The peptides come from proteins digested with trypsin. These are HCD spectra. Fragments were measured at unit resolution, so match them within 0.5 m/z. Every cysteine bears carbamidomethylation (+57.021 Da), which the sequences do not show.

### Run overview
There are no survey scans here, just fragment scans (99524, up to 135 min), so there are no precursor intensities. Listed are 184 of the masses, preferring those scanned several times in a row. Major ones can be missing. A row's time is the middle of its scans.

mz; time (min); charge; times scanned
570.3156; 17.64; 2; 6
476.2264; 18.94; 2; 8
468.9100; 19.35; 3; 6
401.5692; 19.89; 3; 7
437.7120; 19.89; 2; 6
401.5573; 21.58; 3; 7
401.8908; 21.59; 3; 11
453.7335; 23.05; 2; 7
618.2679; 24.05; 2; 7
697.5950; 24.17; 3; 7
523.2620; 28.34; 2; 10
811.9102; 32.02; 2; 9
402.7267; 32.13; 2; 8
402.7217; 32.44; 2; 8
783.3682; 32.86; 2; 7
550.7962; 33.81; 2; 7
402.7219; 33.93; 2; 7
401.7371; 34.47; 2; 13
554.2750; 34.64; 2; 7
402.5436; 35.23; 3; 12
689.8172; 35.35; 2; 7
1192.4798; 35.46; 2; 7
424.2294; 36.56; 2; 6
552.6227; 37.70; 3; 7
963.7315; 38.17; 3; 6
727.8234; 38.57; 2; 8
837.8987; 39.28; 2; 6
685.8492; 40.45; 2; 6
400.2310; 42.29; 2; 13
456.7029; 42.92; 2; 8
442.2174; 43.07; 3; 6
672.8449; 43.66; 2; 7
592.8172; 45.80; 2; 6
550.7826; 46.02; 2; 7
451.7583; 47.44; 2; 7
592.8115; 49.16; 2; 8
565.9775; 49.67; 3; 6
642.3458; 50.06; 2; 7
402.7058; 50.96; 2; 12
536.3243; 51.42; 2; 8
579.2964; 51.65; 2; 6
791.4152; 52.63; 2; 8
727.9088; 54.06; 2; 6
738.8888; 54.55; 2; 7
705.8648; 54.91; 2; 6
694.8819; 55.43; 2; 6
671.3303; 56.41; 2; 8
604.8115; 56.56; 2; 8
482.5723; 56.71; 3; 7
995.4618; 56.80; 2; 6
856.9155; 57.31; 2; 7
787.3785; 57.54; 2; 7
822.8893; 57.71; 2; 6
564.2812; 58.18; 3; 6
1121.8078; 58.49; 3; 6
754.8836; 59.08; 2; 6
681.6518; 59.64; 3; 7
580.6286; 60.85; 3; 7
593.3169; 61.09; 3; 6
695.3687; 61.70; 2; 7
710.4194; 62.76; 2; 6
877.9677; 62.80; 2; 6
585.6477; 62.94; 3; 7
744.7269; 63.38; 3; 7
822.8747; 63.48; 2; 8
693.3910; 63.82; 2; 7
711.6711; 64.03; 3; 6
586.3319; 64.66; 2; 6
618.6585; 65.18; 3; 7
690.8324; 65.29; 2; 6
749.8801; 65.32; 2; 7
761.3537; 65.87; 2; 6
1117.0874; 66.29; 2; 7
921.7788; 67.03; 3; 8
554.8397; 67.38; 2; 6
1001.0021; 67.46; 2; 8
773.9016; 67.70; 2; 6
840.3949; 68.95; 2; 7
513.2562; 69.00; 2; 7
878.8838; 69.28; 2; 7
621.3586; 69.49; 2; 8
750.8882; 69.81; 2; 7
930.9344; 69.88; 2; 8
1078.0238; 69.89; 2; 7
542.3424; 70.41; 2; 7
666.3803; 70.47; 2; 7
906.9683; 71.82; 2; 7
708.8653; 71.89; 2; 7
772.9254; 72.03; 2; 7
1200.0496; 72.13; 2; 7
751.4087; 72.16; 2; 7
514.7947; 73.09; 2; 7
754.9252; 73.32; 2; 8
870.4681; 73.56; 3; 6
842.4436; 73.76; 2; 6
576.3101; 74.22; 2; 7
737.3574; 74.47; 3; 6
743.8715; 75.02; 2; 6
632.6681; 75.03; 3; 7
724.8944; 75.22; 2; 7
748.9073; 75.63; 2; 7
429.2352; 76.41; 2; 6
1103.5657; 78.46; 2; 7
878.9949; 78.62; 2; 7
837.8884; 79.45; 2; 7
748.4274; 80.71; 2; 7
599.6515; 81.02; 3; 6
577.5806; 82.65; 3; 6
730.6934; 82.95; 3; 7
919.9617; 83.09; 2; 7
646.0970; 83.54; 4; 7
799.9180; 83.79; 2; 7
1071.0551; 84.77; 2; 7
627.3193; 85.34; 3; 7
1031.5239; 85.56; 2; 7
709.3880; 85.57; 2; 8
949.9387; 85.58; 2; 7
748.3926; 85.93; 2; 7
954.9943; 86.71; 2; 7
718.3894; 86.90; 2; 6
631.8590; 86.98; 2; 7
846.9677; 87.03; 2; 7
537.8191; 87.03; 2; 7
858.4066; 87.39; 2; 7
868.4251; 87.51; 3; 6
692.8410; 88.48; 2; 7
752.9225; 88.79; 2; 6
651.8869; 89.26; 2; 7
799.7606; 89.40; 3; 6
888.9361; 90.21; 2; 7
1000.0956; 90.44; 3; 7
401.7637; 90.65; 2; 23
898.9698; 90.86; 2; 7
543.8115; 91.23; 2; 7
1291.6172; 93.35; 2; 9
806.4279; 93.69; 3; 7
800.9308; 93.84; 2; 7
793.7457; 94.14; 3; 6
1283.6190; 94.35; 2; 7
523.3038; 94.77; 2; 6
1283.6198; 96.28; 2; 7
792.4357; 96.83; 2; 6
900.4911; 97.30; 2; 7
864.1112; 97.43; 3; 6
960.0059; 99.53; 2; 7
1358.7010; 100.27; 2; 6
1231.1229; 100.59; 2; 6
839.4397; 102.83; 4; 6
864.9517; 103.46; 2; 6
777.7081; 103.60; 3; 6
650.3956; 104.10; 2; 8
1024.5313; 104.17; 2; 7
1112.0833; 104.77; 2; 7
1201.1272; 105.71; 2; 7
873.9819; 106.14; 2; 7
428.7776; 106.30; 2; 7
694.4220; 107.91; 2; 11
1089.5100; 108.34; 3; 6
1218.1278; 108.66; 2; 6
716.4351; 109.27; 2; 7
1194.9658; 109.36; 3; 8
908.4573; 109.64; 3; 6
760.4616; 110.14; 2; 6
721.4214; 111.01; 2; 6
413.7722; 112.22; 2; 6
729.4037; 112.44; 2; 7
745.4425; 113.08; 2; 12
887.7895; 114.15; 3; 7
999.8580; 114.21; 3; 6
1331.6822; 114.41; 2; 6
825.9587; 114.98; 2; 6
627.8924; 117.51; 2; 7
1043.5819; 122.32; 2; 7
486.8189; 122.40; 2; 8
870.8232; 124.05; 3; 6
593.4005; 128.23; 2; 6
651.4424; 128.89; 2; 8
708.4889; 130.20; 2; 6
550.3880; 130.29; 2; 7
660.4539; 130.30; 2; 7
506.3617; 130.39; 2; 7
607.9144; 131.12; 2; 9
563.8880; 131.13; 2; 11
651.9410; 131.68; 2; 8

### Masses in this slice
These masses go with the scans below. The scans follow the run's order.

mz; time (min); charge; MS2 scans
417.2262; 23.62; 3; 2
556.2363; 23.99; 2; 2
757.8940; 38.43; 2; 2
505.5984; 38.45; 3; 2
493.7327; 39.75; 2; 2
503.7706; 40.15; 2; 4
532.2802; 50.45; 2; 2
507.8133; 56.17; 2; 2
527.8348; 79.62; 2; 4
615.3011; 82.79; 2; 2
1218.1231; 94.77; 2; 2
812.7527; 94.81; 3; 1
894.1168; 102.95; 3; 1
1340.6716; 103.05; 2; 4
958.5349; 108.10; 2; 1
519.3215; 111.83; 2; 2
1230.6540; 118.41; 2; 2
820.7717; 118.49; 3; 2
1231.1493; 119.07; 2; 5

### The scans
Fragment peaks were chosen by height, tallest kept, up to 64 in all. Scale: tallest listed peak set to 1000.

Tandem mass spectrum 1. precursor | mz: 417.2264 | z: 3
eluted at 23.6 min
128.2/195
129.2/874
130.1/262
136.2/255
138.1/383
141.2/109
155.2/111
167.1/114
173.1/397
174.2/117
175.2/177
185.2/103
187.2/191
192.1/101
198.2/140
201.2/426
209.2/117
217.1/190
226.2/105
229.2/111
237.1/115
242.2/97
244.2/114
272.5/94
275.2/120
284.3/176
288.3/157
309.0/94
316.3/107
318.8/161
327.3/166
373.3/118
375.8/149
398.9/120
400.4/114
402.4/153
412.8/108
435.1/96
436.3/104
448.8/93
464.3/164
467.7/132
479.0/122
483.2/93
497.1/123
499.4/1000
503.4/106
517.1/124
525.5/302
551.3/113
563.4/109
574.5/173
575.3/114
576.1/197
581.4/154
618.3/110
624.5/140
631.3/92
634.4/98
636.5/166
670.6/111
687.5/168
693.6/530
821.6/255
Candidate: VTDLQGHPVQR
Certainty: 0.99
Labelled peaks:
a2 173.1
y1 175.2
b2 201.2
b3 316.3
y5++ 318.8
y3 402.4
y4 499.4
y9++ 525.5
y10++ 576.1
y5 636.5
y6 693.6
y7 821.6

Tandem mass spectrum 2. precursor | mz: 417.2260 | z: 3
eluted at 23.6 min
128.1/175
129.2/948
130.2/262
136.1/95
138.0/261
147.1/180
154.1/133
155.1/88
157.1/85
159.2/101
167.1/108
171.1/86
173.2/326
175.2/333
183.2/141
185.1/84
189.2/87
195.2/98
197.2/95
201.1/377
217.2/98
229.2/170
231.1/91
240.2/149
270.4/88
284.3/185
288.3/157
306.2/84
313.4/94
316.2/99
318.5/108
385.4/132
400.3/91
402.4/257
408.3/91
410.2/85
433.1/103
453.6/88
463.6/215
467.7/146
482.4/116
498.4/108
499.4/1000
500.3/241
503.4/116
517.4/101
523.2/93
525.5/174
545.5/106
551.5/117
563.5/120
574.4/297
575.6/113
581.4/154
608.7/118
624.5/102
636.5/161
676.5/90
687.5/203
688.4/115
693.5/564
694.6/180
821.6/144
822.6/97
The same precursor as scan 1 and at about the same time. Recurring here: that scan's b3, y1, y3, y4, y5, y6, y7 and y9++.
Candidate: VTDLQGHPVQR
Certainty: 0.99
Labelled peaks:
a2 173.2
y1 175.2
b2 201.1
a3 288.3
b3 316.2
y3-NH3 385.4
y3 402.4
y4 499.4
y4 M+1 500.3
y9++ 525.5
y5 636.5
y6 693.5
y6 M+1 694.6
y7 821.6
y7 M+1 822.6

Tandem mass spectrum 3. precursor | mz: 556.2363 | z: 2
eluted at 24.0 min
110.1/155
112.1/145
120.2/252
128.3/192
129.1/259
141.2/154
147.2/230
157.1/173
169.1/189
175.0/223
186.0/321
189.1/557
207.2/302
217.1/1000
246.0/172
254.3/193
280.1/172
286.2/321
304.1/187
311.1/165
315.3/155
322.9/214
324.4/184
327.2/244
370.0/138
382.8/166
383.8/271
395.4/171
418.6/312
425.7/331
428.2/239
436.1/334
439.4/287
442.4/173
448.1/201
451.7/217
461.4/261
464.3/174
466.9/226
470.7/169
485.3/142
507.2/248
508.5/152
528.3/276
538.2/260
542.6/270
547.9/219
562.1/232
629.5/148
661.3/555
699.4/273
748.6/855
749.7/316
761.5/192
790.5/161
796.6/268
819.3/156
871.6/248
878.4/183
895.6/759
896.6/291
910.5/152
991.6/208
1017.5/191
Candidate: SEFSGENADR
Certainty: 0.98
Labelled peaks:
immonium F 120.2
y1-H2O 157.1
y1 175.0
a2 189.1
b2 217.1
b5 508.5
y6 661.3
y7 748.6
y7 M+1 749.7
y8-NH3 878.4
y8 895.6
y8 M+1 896.6

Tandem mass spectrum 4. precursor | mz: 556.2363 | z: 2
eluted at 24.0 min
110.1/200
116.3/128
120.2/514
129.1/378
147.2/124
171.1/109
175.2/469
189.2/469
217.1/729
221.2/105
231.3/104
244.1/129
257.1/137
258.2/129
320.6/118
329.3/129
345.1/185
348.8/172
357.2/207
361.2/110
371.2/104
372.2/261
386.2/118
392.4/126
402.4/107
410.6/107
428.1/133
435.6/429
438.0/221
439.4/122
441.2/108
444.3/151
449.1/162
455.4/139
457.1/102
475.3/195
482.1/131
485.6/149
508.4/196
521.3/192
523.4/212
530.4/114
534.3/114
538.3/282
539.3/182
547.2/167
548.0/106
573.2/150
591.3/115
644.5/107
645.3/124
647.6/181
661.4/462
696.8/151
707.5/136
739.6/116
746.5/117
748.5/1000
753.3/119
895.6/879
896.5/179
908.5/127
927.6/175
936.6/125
The same precursor as scan 3 and at about the same time. The peaks in common include scan 3's b2, b5, y1, y6, y7 and y8.
Candidate: SEFSGENADR
Certainty: 0.99
Labelled peaks:
immonium F 120.2
y1 175.2
a2 189.2
b2 217.1
y3 361.2
y4 475.3
b5 508.4
p-H2O++ 547.2
y6 661.4
y7 748.5
y8 895.6
y8 M+1 896.5

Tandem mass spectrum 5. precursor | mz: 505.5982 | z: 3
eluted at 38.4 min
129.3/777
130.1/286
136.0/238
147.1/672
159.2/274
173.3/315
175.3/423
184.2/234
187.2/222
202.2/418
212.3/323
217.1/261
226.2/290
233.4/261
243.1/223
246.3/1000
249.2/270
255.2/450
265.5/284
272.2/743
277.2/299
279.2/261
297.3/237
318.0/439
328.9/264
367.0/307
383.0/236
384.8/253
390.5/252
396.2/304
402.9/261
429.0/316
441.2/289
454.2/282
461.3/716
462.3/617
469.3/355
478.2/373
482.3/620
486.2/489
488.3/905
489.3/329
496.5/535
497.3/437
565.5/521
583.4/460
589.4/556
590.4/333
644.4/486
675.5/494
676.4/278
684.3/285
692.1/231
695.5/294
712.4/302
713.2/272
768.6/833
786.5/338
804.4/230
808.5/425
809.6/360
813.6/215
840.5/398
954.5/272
Candidate: DRPLTEQNVTDVK
Certainty: 0.99
Labelled peaks:
y1 147.1
y2 246.3
b2 272.2
y4 462.3
b4 482.3
b5 583.4
y6 675.5
y6 M+1 676.4
b6 712.4
b7 840.5
b8 954.5

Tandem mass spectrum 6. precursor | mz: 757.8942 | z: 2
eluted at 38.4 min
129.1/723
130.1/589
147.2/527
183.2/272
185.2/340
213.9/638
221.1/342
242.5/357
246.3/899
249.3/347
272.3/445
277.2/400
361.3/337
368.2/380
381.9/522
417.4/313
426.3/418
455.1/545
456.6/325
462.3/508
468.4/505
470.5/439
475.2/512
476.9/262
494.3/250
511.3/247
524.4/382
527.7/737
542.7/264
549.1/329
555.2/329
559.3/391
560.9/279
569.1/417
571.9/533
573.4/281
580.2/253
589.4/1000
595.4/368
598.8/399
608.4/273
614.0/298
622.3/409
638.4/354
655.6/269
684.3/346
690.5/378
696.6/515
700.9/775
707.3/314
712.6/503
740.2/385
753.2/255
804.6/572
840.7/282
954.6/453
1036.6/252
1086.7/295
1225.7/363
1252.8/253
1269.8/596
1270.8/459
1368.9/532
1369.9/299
Same neutral mass as scan 5, at another charge and at about the same time. Recurring here: scan 5's b2, b6, b7, b8, y1, y2 and y4.
Candidate: DRPLTEQNVTDVK
Certainty: 0.99
Labelled peaks:
y1 147.2
y2 246.3
b2 272.3
y3 361.3
y4 462.3
b6 712.6
b7 840.7
b8 954.6
b9-NH3 1036.6
b11-NH3 1252.8
b11 1269.8
b11 M+1 1270.8
b12 1368.9
b12 M+1 1369.9

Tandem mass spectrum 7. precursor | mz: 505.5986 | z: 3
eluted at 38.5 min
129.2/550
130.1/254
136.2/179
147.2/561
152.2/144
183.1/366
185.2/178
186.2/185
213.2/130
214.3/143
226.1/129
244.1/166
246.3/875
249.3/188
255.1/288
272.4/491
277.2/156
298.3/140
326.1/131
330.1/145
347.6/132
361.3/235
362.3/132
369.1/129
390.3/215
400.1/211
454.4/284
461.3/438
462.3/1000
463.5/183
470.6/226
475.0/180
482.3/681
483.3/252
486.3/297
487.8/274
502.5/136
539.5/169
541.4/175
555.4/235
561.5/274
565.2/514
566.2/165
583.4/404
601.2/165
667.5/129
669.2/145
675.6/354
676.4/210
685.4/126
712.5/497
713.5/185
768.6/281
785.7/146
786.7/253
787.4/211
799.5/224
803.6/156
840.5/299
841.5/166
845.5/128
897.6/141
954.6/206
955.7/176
The same neutral mass as scan 6, at another charge and at about the same time. Shared peaks include that scan's b2, b6, b7, b8, y1, y2, y3 and y4.
Candidate: DRPLTEQNVTDVK
Certainty: 0.99
Labelled peaks:
y1-H2O 129.2
y1 147.2
b3++ 185.2
y2 246.3
b2 272.4
y3 361.3
b3 369.1
y4 462.3
y4 M+1 463.5
b4 482.3
b4 M+1 483.3
y5 561.5
b5 583.4
y6 675.6
b6 712.5
b6 M+1 713.5
y7 803.6
b7 840.5
b7 M+1 841.5
b8 954.6

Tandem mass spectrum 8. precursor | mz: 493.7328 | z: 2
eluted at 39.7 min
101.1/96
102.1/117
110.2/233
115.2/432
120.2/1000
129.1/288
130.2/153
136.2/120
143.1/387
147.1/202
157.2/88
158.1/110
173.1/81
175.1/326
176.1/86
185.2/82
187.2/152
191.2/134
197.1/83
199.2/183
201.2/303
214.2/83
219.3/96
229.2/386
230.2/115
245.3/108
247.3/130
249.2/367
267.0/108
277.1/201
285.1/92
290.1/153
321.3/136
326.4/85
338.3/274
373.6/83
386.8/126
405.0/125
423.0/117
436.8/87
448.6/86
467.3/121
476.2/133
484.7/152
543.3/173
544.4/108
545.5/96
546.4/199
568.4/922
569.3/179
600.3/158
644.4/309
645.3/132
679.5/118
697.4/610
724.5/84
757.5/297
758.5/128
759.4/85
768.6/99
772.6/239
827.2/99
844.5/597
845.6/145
Candidate: AAFETEYR
Certainty: 0.99
Labelled peaks:
a2 115.2
immonium F 120.2
immonium Y 136.2
b2 143.1
y1-H2O 157.2
y1 175.1
b3 290.1
y2 338.3
y6++ 423.0
y3 467.3
p-H2O++ 484.7
y4 568.4
y4 M+1 569.3
y5 697.4
y6 844.5
y6 M+1 845.6

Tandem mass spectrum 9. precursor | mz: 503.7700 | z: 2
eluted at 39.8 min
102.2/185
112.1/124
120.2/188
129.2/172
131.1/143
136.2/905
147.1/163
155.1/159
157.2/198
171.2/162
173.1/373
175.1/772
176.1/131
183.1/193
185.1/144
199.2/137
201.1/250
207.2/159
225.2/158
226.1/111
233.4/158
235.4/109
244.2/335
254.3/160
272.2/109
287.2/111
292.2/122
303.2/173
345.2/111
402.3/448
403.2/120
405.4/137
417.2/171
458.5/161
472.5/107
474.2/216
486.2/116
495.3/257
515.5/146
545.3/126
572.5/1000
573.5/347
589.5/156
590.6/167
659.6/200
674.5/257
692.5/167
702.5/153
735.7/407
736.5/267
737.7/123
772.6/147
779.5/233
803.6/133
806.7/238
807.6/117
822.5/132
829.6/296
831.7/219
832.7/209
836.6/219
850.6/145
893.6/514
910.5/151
Candidate: EAAYGIVQR
Certainty: 0.99
Labelled peaks:
a1 102.2
immonium Y 136.2
y1-H2O 157.2
a2 173.1
y1 175.1
b2-H2O 183.1
b2 201.1
a3 244.2
b3-H2O 254.3
b3 272.2
y2 303.2
y3 402.3
y3 M+1 403.2
y4 515.5
y5 572.5
y5 M+1 573.5
y6 735.7
y7 806.7
y7 M+1 807.6

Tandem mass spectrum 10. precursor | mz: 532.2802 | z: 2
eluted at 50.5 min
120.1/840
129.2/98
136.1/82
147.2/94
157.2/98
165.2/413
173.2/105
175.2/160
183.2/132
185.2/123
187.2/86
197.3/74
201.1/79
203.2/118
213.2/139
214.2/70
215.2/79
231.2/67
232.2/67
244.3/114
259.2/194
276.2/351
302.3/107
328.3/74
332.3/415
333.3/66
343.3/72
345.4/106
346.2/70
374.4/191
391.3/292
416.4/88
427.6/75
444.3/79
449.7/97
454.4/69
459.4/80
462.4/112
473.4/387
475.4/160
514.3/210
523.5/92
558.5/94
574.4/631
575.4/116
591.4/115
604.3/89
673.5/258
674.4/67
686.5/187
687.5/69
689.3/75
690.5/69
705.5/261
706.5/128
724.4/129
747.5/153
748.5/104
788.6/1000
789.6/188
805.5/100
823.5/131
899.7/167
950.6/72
Candidate: FQDVTGAIGR
Certainty: 0.99
Labelled peaks:
y1-H2O 157.2
y1 175.2
y2-NH3 215.2
y2 232.2
b2-NH3 259.2
b2 276.2
y3 345.4
b3 391.3
y4 416.4
a4 462.4
y5 473.4
p-H2O++ 523.5
y6 574.4
y6 M+1 575.4
b5 591.4
y7 673.5
y7 M+1 674.4
y8 788.6
y8 M+1 789.6

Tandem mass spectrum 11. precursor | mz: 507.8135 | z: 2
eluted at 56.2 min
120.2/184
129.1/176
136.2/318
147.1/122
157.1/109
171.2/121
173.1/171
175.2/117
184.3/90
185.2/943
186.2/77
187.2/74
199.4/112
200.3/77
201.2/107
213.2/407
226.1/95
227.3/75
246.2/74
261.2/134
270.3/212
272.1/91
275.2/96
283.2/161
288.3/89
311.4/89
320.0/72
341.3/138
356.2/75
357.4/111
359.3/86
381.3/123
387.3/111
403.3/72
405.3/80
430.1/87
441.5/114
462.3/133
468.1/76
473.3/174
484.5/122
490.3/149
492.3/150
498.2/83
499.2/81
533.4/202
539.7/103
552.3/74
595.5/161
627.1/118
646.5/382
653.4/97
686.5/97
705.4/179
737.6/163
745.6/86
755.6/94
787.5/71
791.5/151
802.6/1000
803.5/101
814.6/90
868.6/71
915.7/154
Candidate: VIGVLASEVK
Certainty: 0.99
Labelled peaks:
y1-H2O 129.1
y1 147.1
a2 185.2
b2 213.2
y2 246.2
b3 270.3
a4 341.3
y3-H2O 357.4
y4 462.3
y5 533.4
y6 646.5
y7 745.6
y8 802.6
y8 M+1 803.5
b9 868.6
y9 915.7

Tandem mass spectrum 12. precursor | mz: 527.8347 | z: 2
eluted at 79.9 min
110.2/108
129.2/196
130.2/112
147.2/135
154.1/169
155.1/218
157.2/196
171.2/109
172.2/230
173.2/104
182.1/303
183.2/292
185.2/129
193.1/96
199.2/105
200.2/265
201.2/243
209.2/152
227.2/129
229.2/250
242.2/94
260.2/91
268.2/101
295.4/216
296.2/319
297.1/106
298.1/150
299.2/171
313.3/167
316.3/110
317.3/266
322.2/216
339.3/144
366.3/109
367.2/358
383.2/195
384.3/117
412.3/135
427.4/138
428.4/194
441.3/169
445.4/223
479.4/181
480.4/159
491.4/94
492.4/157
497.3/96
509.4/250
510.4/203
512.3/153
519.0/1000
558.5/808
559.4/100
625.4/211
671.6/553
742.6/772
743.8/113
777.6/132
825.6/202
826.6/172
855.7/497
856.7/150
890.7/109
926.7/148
Candidate: QALAILQGLK
Certainty: 0.99
Labelled peaks:
y1-H2O 129.2
y1 147.2
a2 172.2
b2-H2O 182.1
b2 200.2
y2 260.2
b3-H2O 295.4
b3-NH3 296.2
b3 313.3
y3 317.3
b4-H2O 366.3
b4-NH3 367.2
y4-H2O 427.4
y4-NH3 or y8++ 428.4
y4 445.4
b5-H2O 479.4
p-H2O++ 519.0
y5 558.5
y5 M+1 559.4
y6 671.6
y7 742.6
y7 M+1 743.8
b8-H2O 777.6
y8 855.7
y8 M+1 856.7
b9-H2O 890.7
y9 926.7

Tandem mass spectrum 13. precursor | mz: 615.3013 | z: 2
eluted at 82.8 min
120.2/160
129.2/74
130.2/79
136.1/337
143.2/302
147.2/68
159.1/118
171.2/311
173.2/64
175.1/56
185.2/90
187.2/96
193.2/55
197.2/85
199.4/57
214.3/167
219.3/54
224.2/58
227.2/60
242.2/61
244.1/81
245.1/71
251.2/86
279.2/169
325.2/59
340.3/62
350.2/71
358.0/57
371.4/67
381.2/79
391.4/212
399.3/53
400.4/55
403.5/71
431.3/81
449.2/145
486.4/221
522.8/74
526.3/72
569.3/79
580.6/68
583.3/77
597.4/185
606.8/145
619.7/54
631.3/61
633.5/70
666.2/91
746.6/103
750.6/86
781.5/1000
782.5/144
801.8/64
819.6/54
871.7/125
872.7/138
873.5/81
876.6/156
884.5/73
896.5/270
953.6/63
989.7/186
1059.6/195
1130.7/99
Candidate: VAYDPTGFFGR
Certainty: 0.99
Labelled peaks:
immonium F 120.2
immonium Y 136.1
a2 143.2
b2 171.2
y1 175.1
y2-H2O 214.3
y7++ 391.4
b4-H2O 431.3
b4 449.2
y4 526.3
y5 583.3
y7 781.5
y7 M+1 782.5
y8 896.5
y9 1059.6
y10 1130.7

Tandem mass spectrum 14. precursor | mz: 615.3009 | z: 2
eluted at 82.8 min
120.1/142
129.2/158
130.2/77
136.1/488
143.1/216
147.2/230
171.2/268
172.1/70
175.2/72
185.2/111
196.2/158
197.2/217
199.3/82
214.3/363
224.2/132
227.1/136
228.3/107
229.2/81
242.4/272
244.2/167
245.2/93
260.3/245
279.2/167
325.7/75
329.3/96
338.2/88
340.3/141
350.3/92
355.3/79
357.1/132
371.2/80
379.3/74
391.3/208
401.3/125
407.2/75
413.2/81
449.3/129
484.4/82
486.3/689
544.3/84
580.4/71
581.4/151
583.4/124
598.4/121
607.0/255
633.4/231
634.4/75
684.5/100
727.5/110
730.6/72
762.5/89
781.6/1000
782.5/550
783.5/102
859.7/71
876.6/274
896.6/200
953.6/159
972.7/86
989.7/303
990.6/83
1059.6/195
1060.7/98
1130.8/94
The same precursor as scan 13 and at about the same time. The peaks in common include scan 13's b4, y1, y5, y7, y7++, y8, y9 and y10.
Candidate: VAYDPTGFFGR
Certainty: 0.99
Labelled peaks:
immonium F 120.1
immonium Y 136.1
a2 143.1
b2 171.2
y1 175.2
y2-H2O 214.3
y3 379.3
y7++ 391.3
b4 449.3
y5 583.4
y6 684.5
y7 781.6
y7 M+1 782.5
y8 896.6
y9 1059.6
y9 M+1 1060.7
y10 1130.8

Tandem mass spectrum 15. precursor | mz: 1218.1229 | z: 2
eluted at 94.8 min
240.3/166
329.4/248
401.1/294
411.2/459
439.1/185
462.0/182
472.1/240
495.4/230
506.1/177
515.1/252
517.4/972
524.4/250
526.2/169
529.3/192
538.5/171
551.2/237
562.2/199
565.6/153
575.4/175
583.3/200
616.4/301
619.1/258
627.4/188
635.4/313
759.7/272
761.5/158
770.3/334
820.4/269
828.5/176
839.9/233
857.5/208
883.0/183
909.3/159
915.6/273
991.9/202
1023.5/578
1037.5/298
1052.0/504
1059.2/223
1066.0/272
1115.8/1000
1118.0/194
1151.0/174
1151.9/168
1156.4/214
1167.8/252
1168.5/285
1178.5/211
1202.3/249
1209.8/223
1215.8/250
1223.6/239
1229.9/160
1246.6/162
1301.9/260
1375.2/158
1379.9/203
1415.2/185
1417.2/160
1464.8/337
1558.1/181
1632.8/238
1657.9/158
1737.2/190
Candidate: YGVAPFGSGANLSVGPM(ox)TNPTLLR
Certainty: 0.90
Labelled peaks:
b6 635.4
b8-H2O 761.5
y20++ 1023.5
y10 1115.8
y12 1301.9

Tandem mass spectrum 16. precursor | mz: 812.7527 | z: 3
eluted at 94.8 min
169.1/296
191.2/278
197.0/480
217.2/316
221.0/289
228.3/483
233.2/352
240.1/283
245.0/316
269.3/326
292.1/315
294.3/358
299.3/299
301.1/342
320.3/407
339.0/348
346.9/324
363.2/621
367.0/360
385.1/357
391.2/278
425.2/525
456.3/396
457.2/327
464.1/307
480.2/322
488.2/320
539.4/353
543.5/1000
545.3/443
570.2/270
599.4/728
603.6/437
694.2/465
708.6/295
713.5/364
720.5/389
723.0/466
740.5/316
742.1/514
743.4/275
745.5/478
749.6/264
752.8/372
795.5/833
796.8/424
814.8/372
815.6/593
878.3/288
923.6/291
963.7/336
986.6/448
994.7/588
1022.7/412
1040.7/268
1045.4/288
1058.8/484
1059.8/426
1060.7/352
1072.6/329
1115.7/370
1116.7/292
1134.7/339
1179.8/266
Candidate: YGVAPFGSGANLSVGPM(ox)TNPTLLR at M+1
Certainty: 0.90
Labelled peaks:
b2 221.0
a3 292.1
b3 320.3
b4 391.2
b5 488.2
y5 599.4
y6 713.5
y7 814.8
y9-H2O 1040.7
y9 or y21++ 1058.8
y10 1115.7
y10 M+1 1116.7
b12 1134.7

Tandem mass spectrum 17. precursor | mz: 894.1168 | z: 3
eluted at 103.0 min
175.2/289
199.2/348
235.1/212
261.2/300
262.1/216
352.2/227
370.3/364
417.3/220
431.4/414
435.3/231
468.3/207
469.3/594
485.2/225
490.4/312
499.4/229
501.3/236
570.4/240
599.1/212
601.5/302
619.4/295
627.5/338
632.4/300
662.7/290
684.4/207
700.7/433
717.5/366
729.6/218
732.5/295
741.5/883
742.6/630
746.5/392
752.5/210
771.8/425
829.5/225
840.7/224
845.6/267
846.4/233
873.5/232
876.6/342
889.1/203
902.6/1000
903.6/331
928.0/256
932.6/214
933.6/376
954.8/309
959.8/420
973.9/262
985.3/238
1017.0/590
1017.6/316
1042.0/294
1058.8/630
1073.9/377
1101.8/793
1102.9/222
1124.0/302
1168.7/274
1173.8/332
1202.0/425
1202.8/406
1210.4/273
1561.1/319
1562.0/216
Candidate: ANTTVTFPSQGDNFVFNVGGPVGLNK
Certainty: 0.90
Labelled peaks:
y2 261.2
b4-H2O 370.3
y4 431.4
b6-H2O 570.4
y6 627.5
y7 684.4
b7-H2O 717.5
y8 741.5
y9 840.7
y10 954.8
y19++ 973.9
y11 1101.8
y11 M+1 1102.9
b24-H2O++ 1202.0

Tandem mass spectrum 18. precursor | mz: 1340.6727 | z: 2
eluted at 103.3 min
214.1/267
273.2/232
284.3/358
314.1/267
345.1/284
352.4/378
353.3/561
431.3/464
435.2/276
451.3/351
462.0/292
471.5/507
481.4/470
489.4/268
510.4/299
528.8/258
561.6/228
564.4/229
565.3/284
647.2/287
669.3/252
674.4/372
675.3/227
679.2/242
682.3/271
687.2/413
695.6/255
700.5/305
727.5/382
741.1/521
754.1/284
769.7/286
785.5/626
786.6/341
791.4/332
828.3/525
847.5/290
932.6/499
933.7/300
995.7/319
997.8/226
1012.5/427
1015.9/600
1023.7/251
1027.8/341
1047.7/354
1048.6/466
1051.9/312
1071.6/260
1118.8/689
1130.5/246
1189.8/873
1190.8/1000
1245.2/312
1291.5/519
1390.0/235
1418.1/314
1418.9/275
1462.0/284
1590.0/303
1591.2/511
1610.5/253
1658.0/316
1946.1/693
Candidate: ANTTVTFPSQGDNFVFNVGGPVGLNK
Certainty: 0.60
Alternative assignments: ESDKWGAASSEDLLAVIGRQGYTAR (prob. 0.15)
Labelled peaks for the first candidate:
y4 431.3
y13++ 674.4
b10 1047.7
y14 1462.0
y19 1946.1

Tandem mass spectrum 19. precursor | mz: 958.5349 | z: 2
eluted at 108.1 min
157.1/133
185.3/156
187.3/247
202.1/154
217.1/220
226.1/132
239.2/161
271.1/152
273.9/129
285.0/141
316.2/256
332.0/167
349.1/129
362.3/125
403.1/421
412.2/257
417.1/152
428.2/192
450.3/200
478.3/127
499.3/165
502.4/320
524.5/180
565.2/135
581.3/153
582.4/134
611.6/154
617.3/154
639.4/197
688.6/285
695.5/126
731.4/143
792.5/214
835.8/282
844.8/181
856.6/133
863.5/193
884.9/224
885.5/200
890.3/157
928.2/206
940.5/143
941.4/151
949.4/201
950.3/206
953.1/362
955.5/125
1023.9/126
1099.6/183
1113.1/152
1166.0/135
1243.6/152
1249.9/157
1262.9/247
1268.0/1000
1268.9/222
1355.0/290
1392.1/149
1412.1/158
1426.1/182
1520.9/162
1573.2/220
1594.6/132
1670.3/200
Candidate: VFPFASPLVNQVTIVER
Certainty: 0.98
Labelled peaks:
a3 316.2
y3 403.1
y15++ 835.8
y7 844.8
y11-H2O 1249.9
y11 1268.0
y11 M+1 1268.9
y12 1355.0
y13 1426.1
y14 1573.2
y15 1670.3

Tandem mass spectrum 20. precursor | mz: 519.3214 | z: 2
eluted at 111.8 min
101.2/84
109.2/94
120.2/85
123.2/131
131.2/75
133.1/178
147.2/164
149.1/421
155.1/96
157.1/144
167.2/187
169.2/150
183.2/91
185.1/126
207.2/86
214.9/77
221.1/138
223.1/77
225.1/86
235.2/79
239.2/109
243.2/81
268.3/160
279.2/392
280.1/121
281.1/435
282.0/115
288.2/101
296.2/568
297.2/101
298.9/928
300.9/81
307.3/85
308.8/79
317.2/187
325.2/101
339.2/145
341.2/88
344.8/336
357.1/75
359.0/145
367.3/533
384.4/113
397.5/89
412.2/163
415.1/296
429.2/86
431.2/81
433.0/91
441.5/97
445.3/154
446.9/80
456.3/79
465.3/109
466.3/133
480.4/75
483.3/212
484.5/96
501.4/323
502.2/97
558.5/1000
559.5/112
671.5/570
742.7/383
Compared with scan 12, this peptide measures about 17.03 Da lighter. Recurring here: that scan's y1, y3, y4, y5, y6 and y7. Moved by the same mass: that scan's b2 to 183.2, b3 to 296.2.
Candidate: (pyro)-QALAILQGLK
Certainty: 0.99
Labelled peaks:
y1 147.2
a2 155.1
b2 183.2
a3 268.3
b3-NH3 279.2
b3 296.2
y3 317.2
a4 339.2
b4 367.3
y4 445.3
b5 480.4
y5 558.5
y5 M+1 559.5
y6 671.5
y7 742.7

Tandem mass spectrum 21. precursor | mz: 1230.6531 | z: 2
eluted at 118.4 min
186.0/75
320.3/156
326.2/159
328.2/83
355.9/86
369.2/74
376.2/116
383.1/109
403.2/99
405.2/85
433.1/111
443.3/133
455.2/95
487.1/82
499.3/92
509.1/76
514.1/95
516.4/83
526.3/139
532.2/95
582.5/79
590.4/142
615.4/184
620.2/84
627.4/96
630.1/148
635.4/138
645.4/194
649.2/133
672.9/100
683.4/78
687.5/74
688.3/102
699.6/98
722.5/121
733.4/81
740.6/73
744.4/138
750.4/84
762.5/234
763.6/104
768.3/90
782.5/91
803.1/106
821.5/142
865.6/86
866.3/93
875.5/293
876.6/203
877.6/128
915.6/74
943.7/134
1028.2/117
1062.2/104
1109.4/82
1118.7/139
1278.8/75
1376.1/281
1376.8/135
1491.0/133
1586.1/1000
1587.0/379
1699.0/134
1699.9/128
Candidate: FGDITEVIPLPNLTEVQVNSFK
Certainty: 0.90
Labelled peaks:
b3 320.3
a4 405.2
b5-H2O 516.4
a6 635.4
b6-H2O 645.4
y6 722.5
b7-H2O 744.4
b7 762.5
b7 M+1 763.6
y7 821.5
b8 875.5
b8 M+1 876.6
y12 1376.1
y14 1586.1
y14 M+1 1587.0
y15 1699.0
y15 M+1 1699.9

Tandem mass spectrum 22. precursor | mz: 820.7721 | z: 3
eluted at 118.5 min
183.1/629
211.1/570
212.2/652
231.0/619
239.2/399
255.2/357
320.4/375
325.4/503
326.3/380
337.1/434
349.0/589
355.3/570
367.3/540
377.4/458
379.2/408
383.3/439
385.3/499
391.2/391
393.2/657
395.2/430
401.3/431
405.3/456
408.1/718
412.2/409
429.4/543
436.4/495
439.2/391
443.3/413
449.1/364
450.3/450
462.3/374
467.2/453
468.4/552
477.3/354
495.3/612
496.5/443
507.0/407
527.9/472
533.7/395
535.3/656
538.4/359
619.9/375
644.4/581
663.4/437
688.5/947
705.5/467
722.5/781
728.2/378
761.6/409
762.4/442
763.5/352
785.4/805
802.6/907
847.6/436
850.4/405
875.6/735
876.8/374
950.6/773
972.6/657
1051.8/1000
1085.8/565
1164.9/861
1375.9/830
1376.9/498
Same neutral mass as scan 21, at another charge and at about the same time. The peaks in common include that scan's b7, b8, y6 and y12.
Candidate: FGDITEVIPLPNLTEVQVNSFK
Certainty: 0.99
Labelled peaks:
y4 495.3
b6 663.4
y12++ 688.5
b13++ 705.5
y6 722.5
b7 762.4
y15++ 850.4
b8 875.6
b8 M+1 876.8
y8 950.6
b9 972.6
y9 1051.8
b10 1085.8
y12 1375.9
y12 M+1 1376.9

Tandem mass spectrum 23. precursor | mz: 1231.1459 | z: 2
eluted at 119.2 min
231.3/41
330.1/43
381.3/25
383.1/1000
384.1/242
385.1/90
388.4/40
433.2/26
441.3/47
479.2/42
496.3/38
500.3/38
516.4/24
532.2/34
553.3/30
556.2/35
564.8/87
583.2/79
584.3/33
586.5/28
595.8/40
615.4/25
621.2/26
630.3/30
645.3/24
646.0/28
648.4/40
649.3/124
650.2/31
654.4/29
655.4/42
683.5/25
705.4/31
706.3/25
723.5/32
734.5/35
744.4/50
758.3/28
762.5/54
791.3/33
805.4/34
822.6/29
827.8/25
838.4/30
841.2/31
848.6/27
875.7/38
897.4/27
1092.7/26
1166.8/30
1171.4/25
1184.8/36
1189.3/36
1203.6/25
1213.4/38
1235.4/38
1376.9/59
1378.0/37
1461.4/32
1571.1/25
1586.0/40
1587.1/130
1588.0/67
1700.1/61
Candidate: FGDITEVIPLPNLTEVQVN(deam)SFK
Certainty: 0.90
Labelled peaks:
y3 381.3
b4 433.2
b5-H2O 516.4
y6 723.5
a7 734.5
b7 762.5
y7 822.6
b8 875.7
y12 1376.9
y12 M+1 1378.0
y14 1587.1
y14 M+1 1588.0
y15 1700.1

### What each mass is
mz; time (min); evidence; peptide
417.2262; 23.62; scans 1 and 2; VTDLQGHPVQR
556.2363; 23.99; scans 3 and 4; SEFSGENADR
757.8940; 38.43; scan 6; DRPLTEQNVTDVK
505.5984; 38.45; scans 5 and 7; DRPLTEQNVTDVK
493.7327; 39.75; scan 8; AAFETEYR
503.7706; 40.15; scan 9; EAAYGIVQR
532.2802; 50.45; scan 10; FQDVTGAIGR
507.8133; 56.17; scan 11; VIGVLASEVK
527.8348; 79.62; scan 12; QALAILQGLK
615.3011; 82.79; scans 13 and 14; VAYDPTGFFGR
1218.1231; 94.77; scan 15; YGVAPFGSGANLSVGPM(ox)TNPTLLR
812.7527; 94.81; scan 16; YGVAPFGSGANLSVGPM(ox)TNPTLLR at M+1
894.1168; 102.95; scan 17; ANTTVTFPSQGDNFVFNVGGPVGLNK
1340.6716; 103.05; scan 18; ANTTVTFPSQGDNFVFNVGGPVGLNK (uncertain)
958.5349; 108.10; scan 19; VFPFASPLVNQVTIVER
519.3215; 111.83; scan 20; (pyro)-QALAILQGLK
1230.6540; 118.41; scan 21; FGDITEVIPLPNLTEVQVNSFK
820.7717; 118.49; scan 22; FGDITEVIPLPNLTEVQVNSFK
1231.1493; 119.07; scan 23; FGDITEVIPLPNLTEVQVN(deam)SFK